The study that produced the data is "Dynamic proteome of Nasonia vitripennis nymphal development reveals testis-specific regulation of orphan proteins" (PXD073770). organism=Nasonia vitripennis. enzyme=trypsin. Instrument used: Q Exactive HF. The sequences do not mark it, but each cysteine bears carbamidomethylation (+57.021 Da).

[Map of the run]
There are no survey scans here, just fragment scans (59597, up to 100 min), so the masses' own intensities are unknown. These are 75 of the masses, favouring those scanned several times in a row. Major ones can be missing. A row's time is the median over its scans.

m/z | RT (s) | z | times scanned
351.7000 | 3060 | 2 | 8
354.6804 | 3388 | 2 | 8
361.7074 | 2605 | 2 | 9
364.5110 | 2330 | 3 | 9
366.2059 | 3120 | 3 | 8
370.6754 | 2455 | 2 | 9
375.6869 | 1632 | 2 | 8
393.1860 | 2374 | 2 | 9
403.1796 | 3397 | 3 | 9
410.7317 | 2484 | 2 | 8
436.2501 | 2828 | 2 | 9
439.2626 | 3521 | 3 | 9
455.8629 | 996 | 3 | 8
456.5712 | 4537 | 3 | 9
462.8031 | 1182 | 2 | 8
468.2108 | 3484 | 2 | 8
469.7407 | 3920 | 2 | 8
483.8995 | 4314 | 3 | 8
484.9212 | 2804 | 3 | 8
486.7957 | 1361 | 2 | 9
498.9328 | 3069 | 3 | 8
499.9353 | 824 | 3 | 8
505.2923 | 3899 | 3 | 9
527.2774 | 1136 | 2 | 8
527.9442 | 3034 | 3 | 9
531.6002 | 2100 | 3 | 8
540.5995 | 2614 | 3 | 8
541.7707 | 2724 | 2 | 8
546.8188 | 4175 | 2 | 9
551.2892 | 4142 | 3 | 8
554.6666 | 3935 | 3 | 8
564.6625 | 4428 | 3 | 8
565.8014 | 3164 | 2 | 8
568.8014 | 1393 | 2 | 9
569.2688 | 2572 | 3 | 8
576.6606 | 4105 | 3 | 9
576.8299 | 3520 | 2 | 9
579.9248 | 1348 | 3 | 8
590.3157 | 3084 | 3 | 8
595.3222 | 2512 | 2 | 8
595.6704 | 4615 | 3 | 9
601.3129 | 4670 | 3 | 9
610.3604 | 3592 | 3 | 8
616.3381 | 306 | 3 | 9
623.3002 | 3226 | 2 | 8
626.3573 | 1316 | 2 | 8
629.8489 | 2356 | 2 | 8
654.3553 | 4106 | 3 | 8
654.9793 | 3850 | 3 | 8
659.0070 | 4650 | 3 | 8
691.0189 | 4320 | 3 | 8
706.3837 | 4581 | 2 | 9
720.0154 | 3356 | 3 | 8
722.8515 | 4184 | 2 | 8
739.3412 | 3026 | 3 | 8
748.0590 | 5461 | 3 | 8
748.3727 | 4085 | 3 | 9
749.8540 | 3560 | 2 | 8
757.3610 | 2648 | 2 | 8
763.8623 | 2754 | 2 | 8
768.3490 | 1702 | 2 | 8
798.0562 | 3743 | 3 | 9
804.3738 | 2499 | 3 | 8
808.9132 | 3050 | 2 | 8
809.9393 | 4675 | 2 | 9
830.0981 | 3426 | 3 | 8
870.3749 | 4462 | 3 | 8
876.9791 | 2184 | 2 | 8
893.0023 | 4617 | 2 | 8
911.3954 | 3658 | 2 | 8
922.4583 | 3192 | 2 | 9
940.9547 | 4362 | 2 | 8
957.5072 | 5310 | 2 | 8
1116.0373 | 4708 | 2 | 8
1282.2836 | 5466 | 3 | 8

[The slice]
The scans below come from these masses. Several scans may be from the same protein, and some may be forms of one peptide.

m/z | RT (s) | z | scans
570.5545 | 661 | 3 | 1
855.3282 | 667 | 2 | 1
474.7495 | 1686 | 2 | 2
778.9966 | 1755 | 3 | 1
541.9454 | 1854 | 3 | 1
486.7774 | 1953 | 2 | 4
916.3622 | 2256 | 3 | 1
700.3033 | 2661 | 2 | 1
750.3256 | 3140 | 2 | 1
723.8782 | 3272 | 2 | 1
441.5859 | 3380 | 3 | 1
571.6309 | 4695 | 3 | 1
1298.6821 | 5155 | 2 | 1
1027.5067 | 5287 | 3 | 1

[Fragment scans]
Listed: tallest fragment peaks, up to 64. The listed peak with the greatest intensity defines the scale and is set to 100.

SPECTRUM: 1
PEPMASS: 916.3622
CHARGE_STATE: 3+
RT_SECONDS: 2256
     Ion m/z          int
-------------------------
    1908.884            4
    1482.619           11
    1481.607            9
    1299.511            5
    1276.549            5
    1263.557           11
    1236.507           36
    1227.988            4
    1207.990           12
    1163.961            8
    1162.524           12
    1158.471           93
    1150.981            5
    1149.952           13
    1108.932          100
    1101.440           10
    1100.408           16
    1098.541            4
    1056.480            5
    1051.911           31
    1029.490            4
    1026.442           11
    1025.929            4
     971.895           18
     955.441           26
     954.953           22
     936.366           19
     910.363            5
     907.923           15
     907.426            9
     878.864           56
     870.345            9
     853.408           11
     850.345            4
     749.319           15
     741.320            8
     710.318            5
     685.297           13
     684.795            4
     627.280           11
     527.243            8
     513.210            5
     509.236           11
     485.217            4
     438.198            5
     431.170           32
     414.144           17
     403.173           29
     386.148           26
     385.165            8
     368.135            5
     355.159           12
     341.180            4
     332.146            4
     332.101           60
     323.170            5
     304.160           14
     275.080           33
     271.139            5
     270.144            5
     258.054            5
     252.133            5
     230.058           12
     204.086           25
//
Fragment annotation:
* 304.160 = y2 +ER
* 710.318 = y6
* 870.345 = y7 +C
* 627.280 = y10++ +RNL
* 684.795 = y11++ +D
* 749.319 = y12++ +E
* 850.345 = y14++ +SD
* 878.864 = y15++ +G
* 936.366 = y16++ +D
* 971.895 = y17++ +A
* 1051.911 = y18++ +C
* 1108.932 = y19++ +N
* 1158.471 = y20++ +V
* 1207.990 = y21++ +V
* 1236.507 = y22++ +G
* 275.080 = b2 +CN
* 332.101 = b3 +G
* 431.170 = b4 +V
* 1100.408 = y19-NH3++
* 1149.952 = y20-NH3++
* 1227.988 = y22-NH3++
* 258.054 = b2-NH3
* 414.144 = b4-NH3
* 513.210 = b5-NH3
* 403.173 = a4
* 910.363 = parent-NH3+++
* 271.139 = internal NGV
* 685.297 = y11++ isotope
Ranked matches:
  CNGVVNCADGSDEDRNLCGGYEER via the M+1 peak | strong

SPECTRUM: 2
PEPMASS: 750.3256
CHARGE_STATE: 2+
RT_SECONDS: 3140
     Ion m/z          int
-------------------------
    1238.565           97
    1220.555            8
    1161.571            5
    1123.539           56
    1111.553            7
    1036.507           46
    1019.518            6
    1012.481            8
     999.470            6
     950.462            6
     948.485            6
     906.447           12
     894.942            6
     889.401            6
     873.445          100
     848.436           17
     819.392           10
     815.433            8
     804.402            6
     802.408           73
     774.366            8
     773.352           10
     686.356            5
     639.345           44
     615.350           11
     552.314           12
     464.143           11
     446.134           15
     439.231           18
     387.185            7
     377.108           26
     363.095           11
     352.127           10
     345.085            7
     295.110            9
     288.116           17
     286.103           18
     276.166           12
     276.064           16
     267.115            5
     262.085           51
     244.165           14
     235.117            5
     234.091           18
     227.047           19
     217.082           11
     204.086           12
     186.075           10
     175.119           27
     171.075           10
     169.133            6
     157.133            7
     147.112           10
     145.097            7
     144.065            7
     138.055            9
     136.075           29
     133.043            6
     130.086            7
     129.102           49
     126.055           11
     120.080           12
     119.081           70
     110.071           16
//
Fragment annotation:
* 175.119 = y1 +R
* 276.166 = y2 +T
* 439.231 = y3 +Y
* 552.314 = y4 +L
* 639.345 = y5 +S
* 802.408 = y6 +Y
* 873.445 = y7 +A
* 1036.507 = y8 +Y
* 1123.539 = y9 +S
* 1238.565 = y10 +D
* 262.085 = b2 +TC
* 377.108 = b3 +D
* 464.143 = b4 +S
* 1220.555 = y10-H2O
* 446.134 = b4-H2O
* 234.091 = a2
* 276.064 = internal CD
* 345.085 = internal CDS-H2O
* 363.095 = internal CDS
* 133.043 = immonium C(cam)
* 136.075 = immonium Y
Ranked matches:
  TCDSYAYSLYTR | very strong

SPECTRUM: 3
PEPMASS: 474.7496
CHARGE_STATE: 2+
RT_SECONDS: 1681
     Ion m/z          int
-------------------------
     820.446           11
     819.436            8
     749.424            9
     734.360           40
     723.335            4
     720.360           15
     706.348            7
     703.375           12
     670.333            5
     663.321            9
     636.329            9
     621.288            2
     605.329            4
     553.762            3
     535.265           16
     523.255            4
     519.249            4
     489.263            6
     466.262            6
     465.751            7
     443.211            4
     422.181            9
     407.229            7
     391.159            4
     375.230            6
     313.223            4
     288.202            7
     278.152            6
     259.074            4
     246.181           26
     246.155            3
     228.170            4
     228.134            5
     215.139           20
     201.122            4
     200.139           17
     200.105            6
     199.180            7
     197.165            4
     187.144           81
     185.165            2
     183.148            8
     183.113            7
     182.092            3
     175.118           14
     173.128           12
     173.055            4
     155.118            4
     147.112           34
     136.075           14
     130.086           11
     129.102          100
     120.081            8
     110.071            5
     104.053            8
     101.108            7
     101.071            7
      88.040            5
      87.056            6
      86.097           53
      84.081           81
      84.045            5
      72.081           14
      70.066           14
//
Fragment annotation:
* 175.118 = y1 +R
* 422.181 = y3 +SC
* 535.265 = y4 +L
* 663.321 = y5 +Q
* 734.360 = y6 +A
* 215.139 = b2 +TI
* 187.144 = a2
* 84.045 = immonium Q-NH3
* 86.097 = immonium L/I
* 101.071 = immonium Q
Ranked matches:
  TIAQLSCR | very strong

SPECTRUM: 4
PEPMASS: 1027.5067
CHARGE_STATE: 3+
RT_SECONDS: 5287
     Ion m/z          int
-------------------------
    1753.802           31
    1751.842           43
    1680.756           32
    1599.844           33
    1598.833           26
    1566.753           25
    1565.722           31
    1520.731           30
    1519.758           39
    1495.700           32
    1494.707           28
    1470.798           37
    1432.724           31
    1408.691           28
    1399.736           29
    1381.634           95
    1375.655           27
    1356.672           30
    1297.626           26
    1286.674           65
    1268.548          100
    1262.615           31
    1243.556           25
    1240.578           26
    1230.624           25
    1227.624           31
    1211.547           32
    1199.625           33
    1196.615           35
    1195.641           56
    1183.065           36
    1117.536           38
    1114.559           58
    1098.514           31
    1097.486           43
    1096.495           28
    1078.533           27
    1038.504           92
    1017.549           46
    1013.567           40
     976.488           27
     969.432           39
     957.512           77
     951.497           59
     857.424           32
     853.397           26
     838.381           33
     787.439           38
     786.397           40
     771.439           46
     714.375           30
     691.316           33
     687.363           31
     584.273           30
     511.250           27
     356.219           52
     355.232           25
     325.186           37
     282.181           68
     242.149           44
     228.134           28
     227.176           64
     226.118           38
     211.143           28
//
Fragment annotation: none
Ranked matches: unknown

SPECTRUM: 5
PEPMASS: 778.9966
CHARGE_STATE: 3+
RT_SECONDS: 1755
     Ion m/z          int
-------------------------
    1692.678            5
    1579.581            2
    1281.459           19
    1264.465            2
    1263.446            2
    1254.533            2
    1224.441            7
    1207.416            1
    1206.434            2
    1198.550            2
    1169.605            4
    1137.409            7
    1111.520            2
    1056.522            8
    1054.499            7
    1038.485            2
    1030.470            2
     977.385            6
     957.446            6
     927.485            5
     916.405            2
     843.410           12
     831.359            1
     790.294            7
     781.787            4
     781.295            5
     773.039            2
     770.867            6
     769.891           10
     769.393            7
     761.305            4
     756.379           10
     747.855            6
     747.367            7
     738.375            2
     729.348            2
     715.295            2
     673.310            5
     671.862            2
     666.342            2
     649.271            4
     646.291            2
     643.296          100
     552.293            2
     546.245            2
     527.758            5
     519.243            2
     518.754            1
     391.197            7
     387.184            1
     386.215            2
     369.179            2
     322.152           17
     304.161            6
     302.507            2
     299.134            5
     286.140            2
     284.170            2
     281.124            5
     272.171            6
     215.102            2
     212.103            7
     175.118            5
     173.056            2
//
Fragment annotation:
* 175.118 = y1 +R
* 272.171 = y2 +P
* 386.215 = y3 +N
* 546.245 = y4 +C
* 643.296 = y5 +P
* 322.152 = y5++
* 756.379 = y6 +L
* 843.410 = y7 +S
* 957.446 = y8 +N
* 1054.499 = y9 +P
* 527.758 = y9++
* 1111.520 = y10 +G
* 1198.550 = y11 +S
* 916.405 = y16++
* 173.056 = b2 +DG
* 761.305 = b7
* 977.385 = b9 +SE
* 1137.409 = b10 +C
* 1224.441 = b11 +S
* 1281.459 = b12 +G
* 1579.581 = b15 +PNS
* 790.294 = b15++
* 1692.678 = b16 +L
* 518.754 = y9-H2O++
* 519.243 = y9-NH3++
* 1206.434 = b11-H2O
* 1207.416 = b11-NH3
* 1263.446 = b12-H2O
* 781.295 = b15-H2O++
* 781.787 = b15-NH3++
* 212.103 = internal PN
* 281.124 = internal PNS-H2O
* 299.134 = internal PNS
Ranked matches:
  DGSDETRSECSGPNSLPCNPR | very strong
Likely interfering peptide: VDATIESDLAEKHK/2 at m/z 778.40, with b2 215.102, y2 284.170, b3 286.140, b4 387.184, y8 927.485, y9 1056.522, y10 1169.605

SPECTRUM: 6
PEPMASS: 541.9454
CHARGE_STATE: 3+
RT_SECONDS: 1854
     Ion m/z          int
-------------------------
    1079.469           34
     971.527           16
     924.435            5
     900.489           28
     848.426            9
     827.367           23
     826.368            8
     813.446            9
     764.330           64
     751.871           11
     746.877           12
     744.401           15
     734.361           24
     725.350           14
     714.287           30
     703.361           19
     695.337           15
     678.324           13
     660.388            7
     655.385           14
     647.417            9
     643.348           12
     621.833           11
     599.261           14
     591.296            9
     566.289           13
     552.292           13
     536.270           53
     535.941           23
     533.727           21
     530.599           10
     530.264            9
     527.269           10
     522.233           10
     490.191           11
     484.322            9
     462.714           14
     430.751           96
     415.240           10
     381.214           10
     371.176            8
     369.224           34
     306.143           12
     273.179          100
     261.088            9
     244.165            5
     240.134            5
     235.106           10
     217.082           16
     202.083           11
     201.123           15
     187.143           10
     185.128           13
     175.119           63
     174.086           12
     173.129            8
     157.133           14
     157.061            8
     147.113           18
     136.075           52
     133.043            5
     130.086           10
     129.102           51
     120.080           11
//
Fragment annotation:
* 175.119 = y1 +R
* 273.179 = y4++ +LTR
* 660.388 = y5 +D
* 381.214 = y6++ +T
* 430.751 = y7++ +V
* 552.292 = y9++ +QD
* 202.083 = b2 +NS
* 764.330 = b6
* 1079.469 = b9 +VTD
* 725.350 = b12++ +LTR
* 415.240 = y3-NH3
* 643.348 = y5-NH3
* 744.401 = y6-NH3
* 621.833 = y10-NH3++
* 703.361 = y11-NH3++
* 746.877 = y12-NH3++
* 174.086 = a2
* 535.941 = parent-H2O+++
* 536.270 = parent-NH3+++
* 173.129 = internal VT-CO
* 201.123 = internal VT
* 217.082 = internal TD
* 136.075 = immonium Y
Ranked matches:
  NSYRQDVTDLTRR | very strong

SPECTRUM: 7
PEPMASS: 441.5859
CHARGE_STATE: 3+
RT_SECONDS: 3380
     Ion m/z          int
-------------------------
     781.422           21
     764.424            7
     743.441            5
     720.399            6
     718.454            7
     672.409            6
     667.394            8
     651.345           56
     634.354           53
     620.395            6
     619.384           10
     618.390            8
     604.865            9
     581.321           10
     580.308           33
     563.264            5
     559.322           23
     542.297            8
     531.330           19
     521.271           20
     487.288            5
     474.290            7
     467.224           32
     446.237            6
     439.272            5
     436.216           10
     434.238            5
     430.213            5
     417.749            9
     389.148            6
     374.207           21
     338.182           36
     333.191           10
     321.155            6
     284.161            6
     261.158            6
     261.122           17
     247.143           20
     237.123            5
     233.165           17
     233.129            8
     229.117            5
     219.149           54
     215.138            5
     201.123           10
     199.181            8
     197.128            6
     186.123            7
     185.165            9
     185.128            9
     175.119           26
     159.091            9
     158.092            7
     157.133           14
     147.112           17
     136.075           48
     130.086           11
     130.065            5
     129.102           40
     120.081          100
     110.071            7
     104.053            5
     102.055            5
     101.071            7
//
Fragment annotation:
* 175.119 = y1 +R
* 338.182 = y2 +Y
* 467.224 = y3 +E
* 580.308 = y4 +L
* 651.345 = y5 +A
* 764.424 = y6 +I
* 186.123 = b2 +GK
* 446.237 = b4 +PY
* 559.322 = b5 +L
* 672.409 = b6 +I
* 743.441 = b7 +A
* 158.092 = y1-NH3
* 321.155 = y2-NH3
* 374.207 = y6-NH3++
* 542.297 = b5-NH3
* 531.330 = a5
* 487.288 = internal PYLI
* 102.055 = immonium E
* 136.075 = immonium Y
Ranked matches:
  GKPYLIALEYR | very strong
Likely interfering peptide: VFLSTWK/2 at m/z 440.75, with y1 147.112, b2 247.143, y2 333.191, y3 434.238, y4 521.271, y5 634.354, y6 781.422

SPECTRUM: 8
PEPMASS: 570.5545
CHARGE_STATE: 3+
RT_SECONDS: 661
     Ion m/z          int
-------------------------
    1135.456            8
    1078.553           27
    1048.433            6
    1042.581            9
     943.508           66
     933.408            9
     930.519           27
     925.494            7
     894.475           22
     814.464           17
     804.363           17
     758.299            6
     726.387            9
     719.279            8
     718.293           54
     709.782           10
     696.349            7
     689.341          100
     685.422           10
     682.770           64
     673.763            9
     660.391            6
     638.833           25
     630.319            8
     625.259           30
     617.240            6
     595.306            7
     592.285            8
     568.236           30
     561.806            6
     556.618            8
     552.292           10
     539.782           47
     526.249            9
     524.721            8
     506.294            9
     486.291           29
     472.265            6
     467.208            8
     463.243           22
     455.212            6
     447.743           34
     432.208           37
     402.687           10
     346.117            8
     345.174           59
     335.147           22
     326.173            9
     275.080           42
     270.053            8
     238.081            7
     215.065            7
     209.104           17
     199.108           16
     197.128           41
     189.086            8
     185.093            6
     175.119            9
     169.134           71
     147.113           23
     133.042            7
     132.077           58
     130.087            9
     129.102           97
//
Fragment annotation:
* 175.119 = y1 +R
* 335.147 = y2 +C
* 463.243 = y3 +K
* 592.285 = y4 +E
* 689.341 = y5 +P
* 345.174 = y5++
* 804.363 = y6 +D
* 402.687 = y6++
* 933.408 = y7 +E
* 467.208 = y7++
* 1048.433 = y8 +D
* 524.721 = y8++
* 1135.456 = y9 +S
* 568.236 = y9++
* 625.259 = y10++ +N
* 682.770 = y11++ +D
* 718.293 = y12++ +A
* 275.080 = b2 +NC
* 346.117 = b3 +A
* 673.763 = y11-H2O++
* 709.782 = y12-NH3++
* 133.042 = immonium C(cam)
Ranked matches:
  NCADNSDEDPEKCR | very strong

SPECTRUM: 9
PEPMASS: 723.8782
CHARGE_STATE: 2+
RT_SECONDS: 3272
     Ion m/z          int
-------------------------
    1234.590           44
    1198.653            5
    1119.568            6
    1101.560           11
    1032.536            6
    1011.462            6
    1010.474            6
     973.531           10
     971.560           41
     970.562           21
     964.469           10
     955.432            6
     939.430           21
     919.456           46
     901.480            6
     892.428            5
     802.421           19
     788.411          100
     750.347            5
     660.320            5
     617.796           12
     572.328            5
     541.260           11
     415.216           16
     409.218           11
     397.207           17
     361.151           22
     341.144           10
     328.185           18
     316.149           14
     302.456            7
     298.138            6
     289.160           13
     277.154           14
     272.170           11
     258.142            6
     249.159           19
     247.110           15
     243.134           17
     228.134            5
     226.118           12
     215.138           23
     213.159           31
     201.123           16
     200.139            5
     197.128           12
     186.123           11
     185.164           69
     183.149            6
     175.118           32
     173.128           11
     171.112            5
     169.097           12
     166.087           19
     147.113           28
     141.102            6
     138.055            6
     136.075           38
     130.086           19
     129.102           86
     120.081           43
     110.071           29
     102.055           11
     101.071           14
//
Fragment annotation:
* 147.113 = y1 +K
* 788.411 = y7
* 919.456 = y8 +M
* 1032.536 = y9 +L
* 1119.568 = y10 +S
* 1234.590 = y11 +D
* 617.796 = y11++
* 213.159 = b2 +IV
* 328.185 = b3 +D
* 415.216 = b4 +S
* 129.102 = y1-H2O
* 130.086 = y1-NH3
* 1101.560 = y10-H2O
* 397.207 = b4-H2O
* 185.164 = a2
* 298.138 = internal DSL-H2O
* 316.149 = internal DSL
* 341.144 = internal PQD
* 541.260 = internal PQDTV
* 101.071 = immonium Q
Ranked matches:
  IVDSLMPQDTVTK | very strong

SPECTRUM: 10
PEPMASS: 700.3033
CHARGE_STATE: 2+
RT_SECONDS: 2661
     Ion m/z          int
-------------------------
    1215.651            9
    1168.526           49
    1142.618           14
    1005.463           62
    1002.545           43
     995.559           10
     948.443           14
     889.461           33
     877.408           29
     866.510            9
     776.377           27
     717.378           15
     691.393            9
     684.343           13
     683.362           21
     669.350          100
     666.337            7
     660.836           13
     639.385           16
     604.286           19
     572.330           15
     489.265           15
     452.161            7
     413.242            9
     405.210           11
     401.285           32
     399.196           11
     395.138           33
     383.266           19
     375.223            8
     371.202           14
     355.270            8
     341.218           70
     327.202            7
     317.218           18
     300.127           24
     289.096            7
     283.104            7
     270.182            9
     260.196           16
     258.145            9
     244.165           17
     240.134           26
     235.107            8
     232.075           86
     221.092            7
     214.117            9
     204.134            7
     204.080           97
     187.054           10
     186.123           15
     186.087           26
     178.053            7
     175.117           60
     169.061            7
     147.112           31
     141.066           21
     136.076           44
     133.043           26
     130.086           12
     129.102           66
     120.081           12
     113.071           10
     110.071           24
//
Fragment annotation:
* 147.112 = y1 +K
* 260.196 = y2 +L
* 375.223 = y3 +D
* 489.265 = y4 +N
* 604.286 = y5 +D
* 717.378 = y6 +I
* 877.408 = y7 +C
* 948.443 = y8 +A
* 1005.463 = y9 +G
* 1168.526 = y10 +Y
* 232.075 = b2 +CA
* 395.138 = b3 +Y
* 452.161 = b4 +G
* 129.102 = y1-H2O
* 130.086 = y1-NH3
* 133.043 = a1
* 204.080 = a2
* 289.096 = internal GAC
* 136.076 = immonium Y
Ranked matches:
  CAYGACIDNDLK | very strong
Likely interfering peptide: GQNVLLTDNAEVK/2 at m/z 700.87, with b2 186.087, b3 300.127, b4 399.196, y7 776.377, y8 889.461, y9 1002.545, y11 1215.651

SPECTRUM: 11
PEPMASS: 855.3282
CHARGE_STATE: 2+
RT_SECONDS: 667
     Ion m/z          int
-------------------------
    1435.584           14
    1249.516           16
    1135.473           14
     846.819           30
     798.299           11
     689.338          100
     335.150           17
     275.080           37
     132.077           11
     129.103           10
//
Same neutral mass as scan 8, at another charge and at about the same time. Recurring here: scan 8's b2, y2, y5 and y9.
Fragment annotation:
* 335.150 = y2 +CR
* 689.338 = y5 +PEK
* 1135.473 = y9
* 1249.516 = y10 +N
* 1435.584 = y12 +AD
* 798.299 = y13++ +C
* 275.080 = b2 +NC
* 846.819 = parent-NH3++
Ranked matches:
  NCADNSDEDPEKCR | strong

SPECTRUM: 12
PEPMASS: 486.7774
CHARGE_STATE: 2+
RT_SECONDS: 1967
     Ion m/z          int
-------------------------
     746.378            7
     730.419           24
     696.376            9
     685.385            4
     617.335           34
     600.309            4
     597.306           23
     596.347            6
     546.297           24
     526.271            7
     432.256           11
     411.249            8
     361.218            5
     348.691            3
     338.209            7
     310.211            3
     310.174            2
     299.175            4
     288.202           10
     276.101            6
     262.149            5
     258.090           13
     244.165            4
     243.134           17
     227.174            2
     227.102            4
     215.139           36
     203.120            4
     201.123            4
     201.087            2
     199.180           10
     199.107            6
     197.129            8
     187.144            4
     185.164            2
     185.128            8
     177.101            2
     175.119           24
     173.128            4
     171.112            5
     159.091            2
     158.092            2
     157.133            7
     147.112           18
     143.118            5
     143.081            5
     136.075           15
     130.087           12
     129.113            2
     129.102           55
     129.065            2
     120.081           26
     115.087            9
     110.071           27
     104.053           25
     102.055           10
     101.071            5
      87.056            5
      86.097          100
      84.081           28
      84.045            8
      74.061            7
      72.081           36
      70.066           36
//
Fragment annotation:
* 175.119 = y1 +R
* 262.149 = y2 +S
* 361.218 = y3 +V
* 432.256 = y4 +A
* 546.297 = y5 +N
* 617.335 = y6 +A
* 730.419 = y7 +I
* 243.134 = b2 +EI
* 158.092 = y1-NH3
* 600.309 = y6-NH3
* 338.209 = b3-H2O
* 102.055 = a1
* 215.139 = a2
* 143.118 = internal AV-CO
* 157.133 = internal IA-CO
* 171.112 = internal AV
* 185.128 = internal IA
* 199.180 = internal II-CO
* 227.174 = internal II
* 72.081 = immonium V
* 84.045 = immonium E-H2O
* 86.097 = immonium L/I
* 87.056 = immonium N
* 129.113 = immonium R
Ranked matches:
  EIIANAVSR | very strong

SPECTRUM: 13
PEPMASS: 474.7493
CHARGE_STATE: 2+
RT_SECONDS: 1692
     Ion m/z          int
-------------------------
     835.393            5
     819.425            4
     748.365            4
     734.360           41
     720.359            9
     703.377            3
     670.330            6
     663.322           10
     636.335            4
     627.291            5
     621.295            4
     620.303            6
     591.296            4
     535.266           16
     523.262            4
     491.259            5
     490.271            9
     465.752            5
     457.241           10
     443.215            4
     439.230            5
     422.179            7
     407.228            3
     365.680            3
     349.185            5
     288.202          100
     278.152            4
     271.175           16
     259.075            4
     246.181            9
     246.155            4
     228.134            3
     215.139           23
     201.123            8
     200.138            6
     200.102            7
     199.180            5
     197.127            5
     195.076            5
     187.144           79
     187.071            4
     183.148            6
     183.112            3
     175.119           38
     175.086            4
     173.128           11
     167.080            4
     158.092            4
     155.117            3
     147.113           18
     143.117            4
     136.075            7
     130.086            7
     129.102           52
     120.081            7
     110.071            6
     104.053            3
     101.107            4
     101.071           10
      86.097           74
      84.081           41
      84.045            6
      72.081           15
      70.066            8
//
Same precursor as scan 3 and at about the same time. Recurring here: scan 3's b2, y1, y3, y4, y5 and y6.
Fragment annotation:
* 175.119 = y1 +R
* 422.179 = y3 +SC
* 535.266 = y4 +L
* 663.322 = y5 +Q
* 734.360 = y6 +A
* 215.139 = b2 +TI
* 158.092 = y1-NH3
* 197.127 = b2-H2O
* 187.144 = a2
* 84.045 = immonium Q-NH3
* 86.097 = immonium L/I
* 101.071 = immonium Q
Ranked matches:
  TIAQLSCR | very strong

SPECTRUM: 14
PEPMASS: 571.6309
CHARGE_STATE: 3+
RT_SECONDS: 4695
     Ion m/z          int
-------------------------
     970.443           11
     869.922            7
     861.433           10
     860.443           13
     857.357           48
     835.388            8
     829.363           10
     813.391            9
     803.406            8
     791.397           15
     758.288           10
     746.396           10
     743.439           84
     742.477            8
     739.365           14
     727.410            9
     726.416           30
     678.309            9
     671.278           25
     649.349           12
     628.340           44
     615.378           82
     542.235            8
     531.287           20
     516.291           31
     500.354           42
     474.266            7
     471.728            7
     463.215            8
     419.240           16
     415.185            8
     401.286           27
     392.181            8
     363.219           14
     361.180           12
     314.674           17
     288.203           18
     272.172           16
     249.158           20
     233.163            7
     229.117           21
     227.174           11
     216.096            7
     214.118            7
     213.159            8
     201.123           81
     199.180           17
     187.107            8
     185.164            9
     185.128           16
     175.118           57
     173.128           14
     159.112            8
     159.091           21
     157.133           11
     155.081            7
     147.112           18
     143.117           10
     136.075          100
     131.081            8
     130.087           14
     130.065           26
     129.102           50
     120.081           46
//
Fragment annotation:
* 175.118 = y1 +R
* 288.203 = y2 +L
* 401.286 = y3 +I
* 500.354 = y4 +V
* 615.378 = y5 +D
* 743.439 = y6 +Q
* 187.107 = b2 +VS
* 542.235 = b5 +SHM
* 671.278 = b6 +E
* 857.357 = b7 +W
* 970.443 = b8 +I
* 726.416 = y6-NH3
* 363.219 = y6-H2O++
* 159.112 = a2
* 829.363 = a7
* 159.091 = immonium W
Ranked matches:
  VSSHMEWIQDVILR | very strong

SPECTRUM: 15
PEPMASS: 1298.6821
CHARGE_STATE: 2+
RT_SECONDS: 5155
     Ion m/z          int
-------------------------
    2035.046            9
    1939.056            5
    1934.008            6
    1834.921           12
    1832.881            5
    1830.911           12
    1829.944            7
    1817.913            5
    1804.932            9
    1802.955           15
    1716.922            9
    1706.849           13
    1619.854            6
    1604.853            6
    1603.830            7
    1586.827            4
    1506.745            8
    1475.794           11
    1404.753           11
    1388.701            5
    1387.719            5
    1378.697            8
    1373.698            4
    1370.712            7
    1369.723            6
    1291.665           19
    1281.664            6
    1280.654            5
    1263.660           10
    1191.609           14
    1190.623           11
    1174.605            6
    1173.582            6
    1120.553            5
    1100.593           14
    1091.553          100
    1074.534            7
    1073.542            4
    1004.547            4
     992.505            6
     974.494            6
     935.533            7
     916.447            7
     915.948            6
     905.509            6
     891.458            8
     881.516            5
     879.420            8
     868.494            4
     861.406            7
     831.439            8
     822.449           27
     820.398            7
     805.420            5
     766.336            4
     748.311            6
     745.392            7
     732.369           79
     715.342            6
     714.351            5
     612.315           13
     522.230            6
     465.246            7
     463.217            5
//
Fragment annotation:
* 522.230 = y4
* 732.369 = y6 +PL
* 831.439 = y7 +V
* 1091.553 = y9 +PY
* 1190.623 = y10 +V
* 1291.665 = y11 +T
* 1404.753 = y12 +I
* 1475.794 = y13 +A
* 1603.830 = y14 +Q
* 1716.922 = y15 +L
* 766.336 = b8
* 879.420 = b9 +I
* 992.505 = b10 +L
* 1120.553 = b11 +Q
* 1191.609 = b12 +A
* 714.351 = y6-H2O
* 715.342 = y6-NH3
* 1073.542 = y9-H2O
* 1074.534 = y9-NH3
* 1586.827 = y14-NH3
* 861.406 = b9-H2O
* 974.494 = b10-H2O
* 1173.582 = b12-H2O
* 1387.719 = b14-H2O
* 1388.701 = b14-NH3
Ranked matches:
  TAQGSSSFILQAITVPYVPLNTCK via the M+1 peak | strong

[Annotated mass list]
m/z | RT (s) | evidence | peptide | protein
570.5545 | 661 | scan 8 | NCADNSDEDPEKCR | Uncharacterized protein (A0A7M7H737)
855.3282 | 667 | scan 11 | NCADNSDEDPEKCR | Uncharacterized protein (A0A7M7H737)
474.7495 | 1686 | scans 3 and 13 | TIAQLSCR | Uncharacterized protein (A0A7M7H737)
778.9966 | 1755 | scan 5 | DGSDETRSECSGPNSLPCNPR | Uncharacterized protein (A0A7M7H737)
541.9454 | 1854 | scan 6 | NSYRQDVTDLTRR | Uncharacterized protein (A0A7M7H737)
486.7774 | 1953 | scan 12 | EIIANAVSR | Ubiquitin thioesterase OTU (A0A7M7TES3)
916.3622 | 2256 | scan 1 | CNGVVNCADGSDEDRNLCGGYEER via the M+1 peak | Uncharacterized protein (A0A7M7H737)
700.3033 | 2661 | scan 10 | CAYGACIDNDLK | Uncharacterized protein (A0A7M7H737)
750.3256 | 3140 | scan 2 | TCDSYAYSLYTR | Uncharacterized protein (A0A7M7H737)
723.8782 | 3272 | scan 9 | IVDSLMPQDTVTK | Ubiquitin thioesterase OTU (A0A7M7TES3)
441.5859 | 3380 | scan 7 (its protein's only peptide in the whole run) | GKPYLIALEYR | Glycine N-methyltransferase (A0A7M7G6U1) (rests on one peptide)
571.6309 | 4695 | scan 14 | VSSHMEWIQDVILR | Uncharacterized protein (A0A7M7H737)
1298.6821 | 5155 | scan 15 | TAQGSSSFILQAITVPYVPLNTCK via the M+1 peak | Uncharacterized protein (A0A7M7H737)
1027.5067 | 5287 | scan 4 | no label | -

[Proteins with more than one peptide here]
- Scans 1, 2, 3, 5, 6, 8, 10, 11, 13, 14 and 15: 9 peptides of Uncharacterized protein (A0A7M7H737). These scans cover residues 65-85, 106-119, 184-219, 377-397, 582-605 and 669-694 of its 705 residues.
- Scans 9 and 12: 2 peptides of Ubiquitin thioesterase OTU (100122756, A0A7M7TES3). These scans cover residues 16-28 and 145-153 of its 310 residues.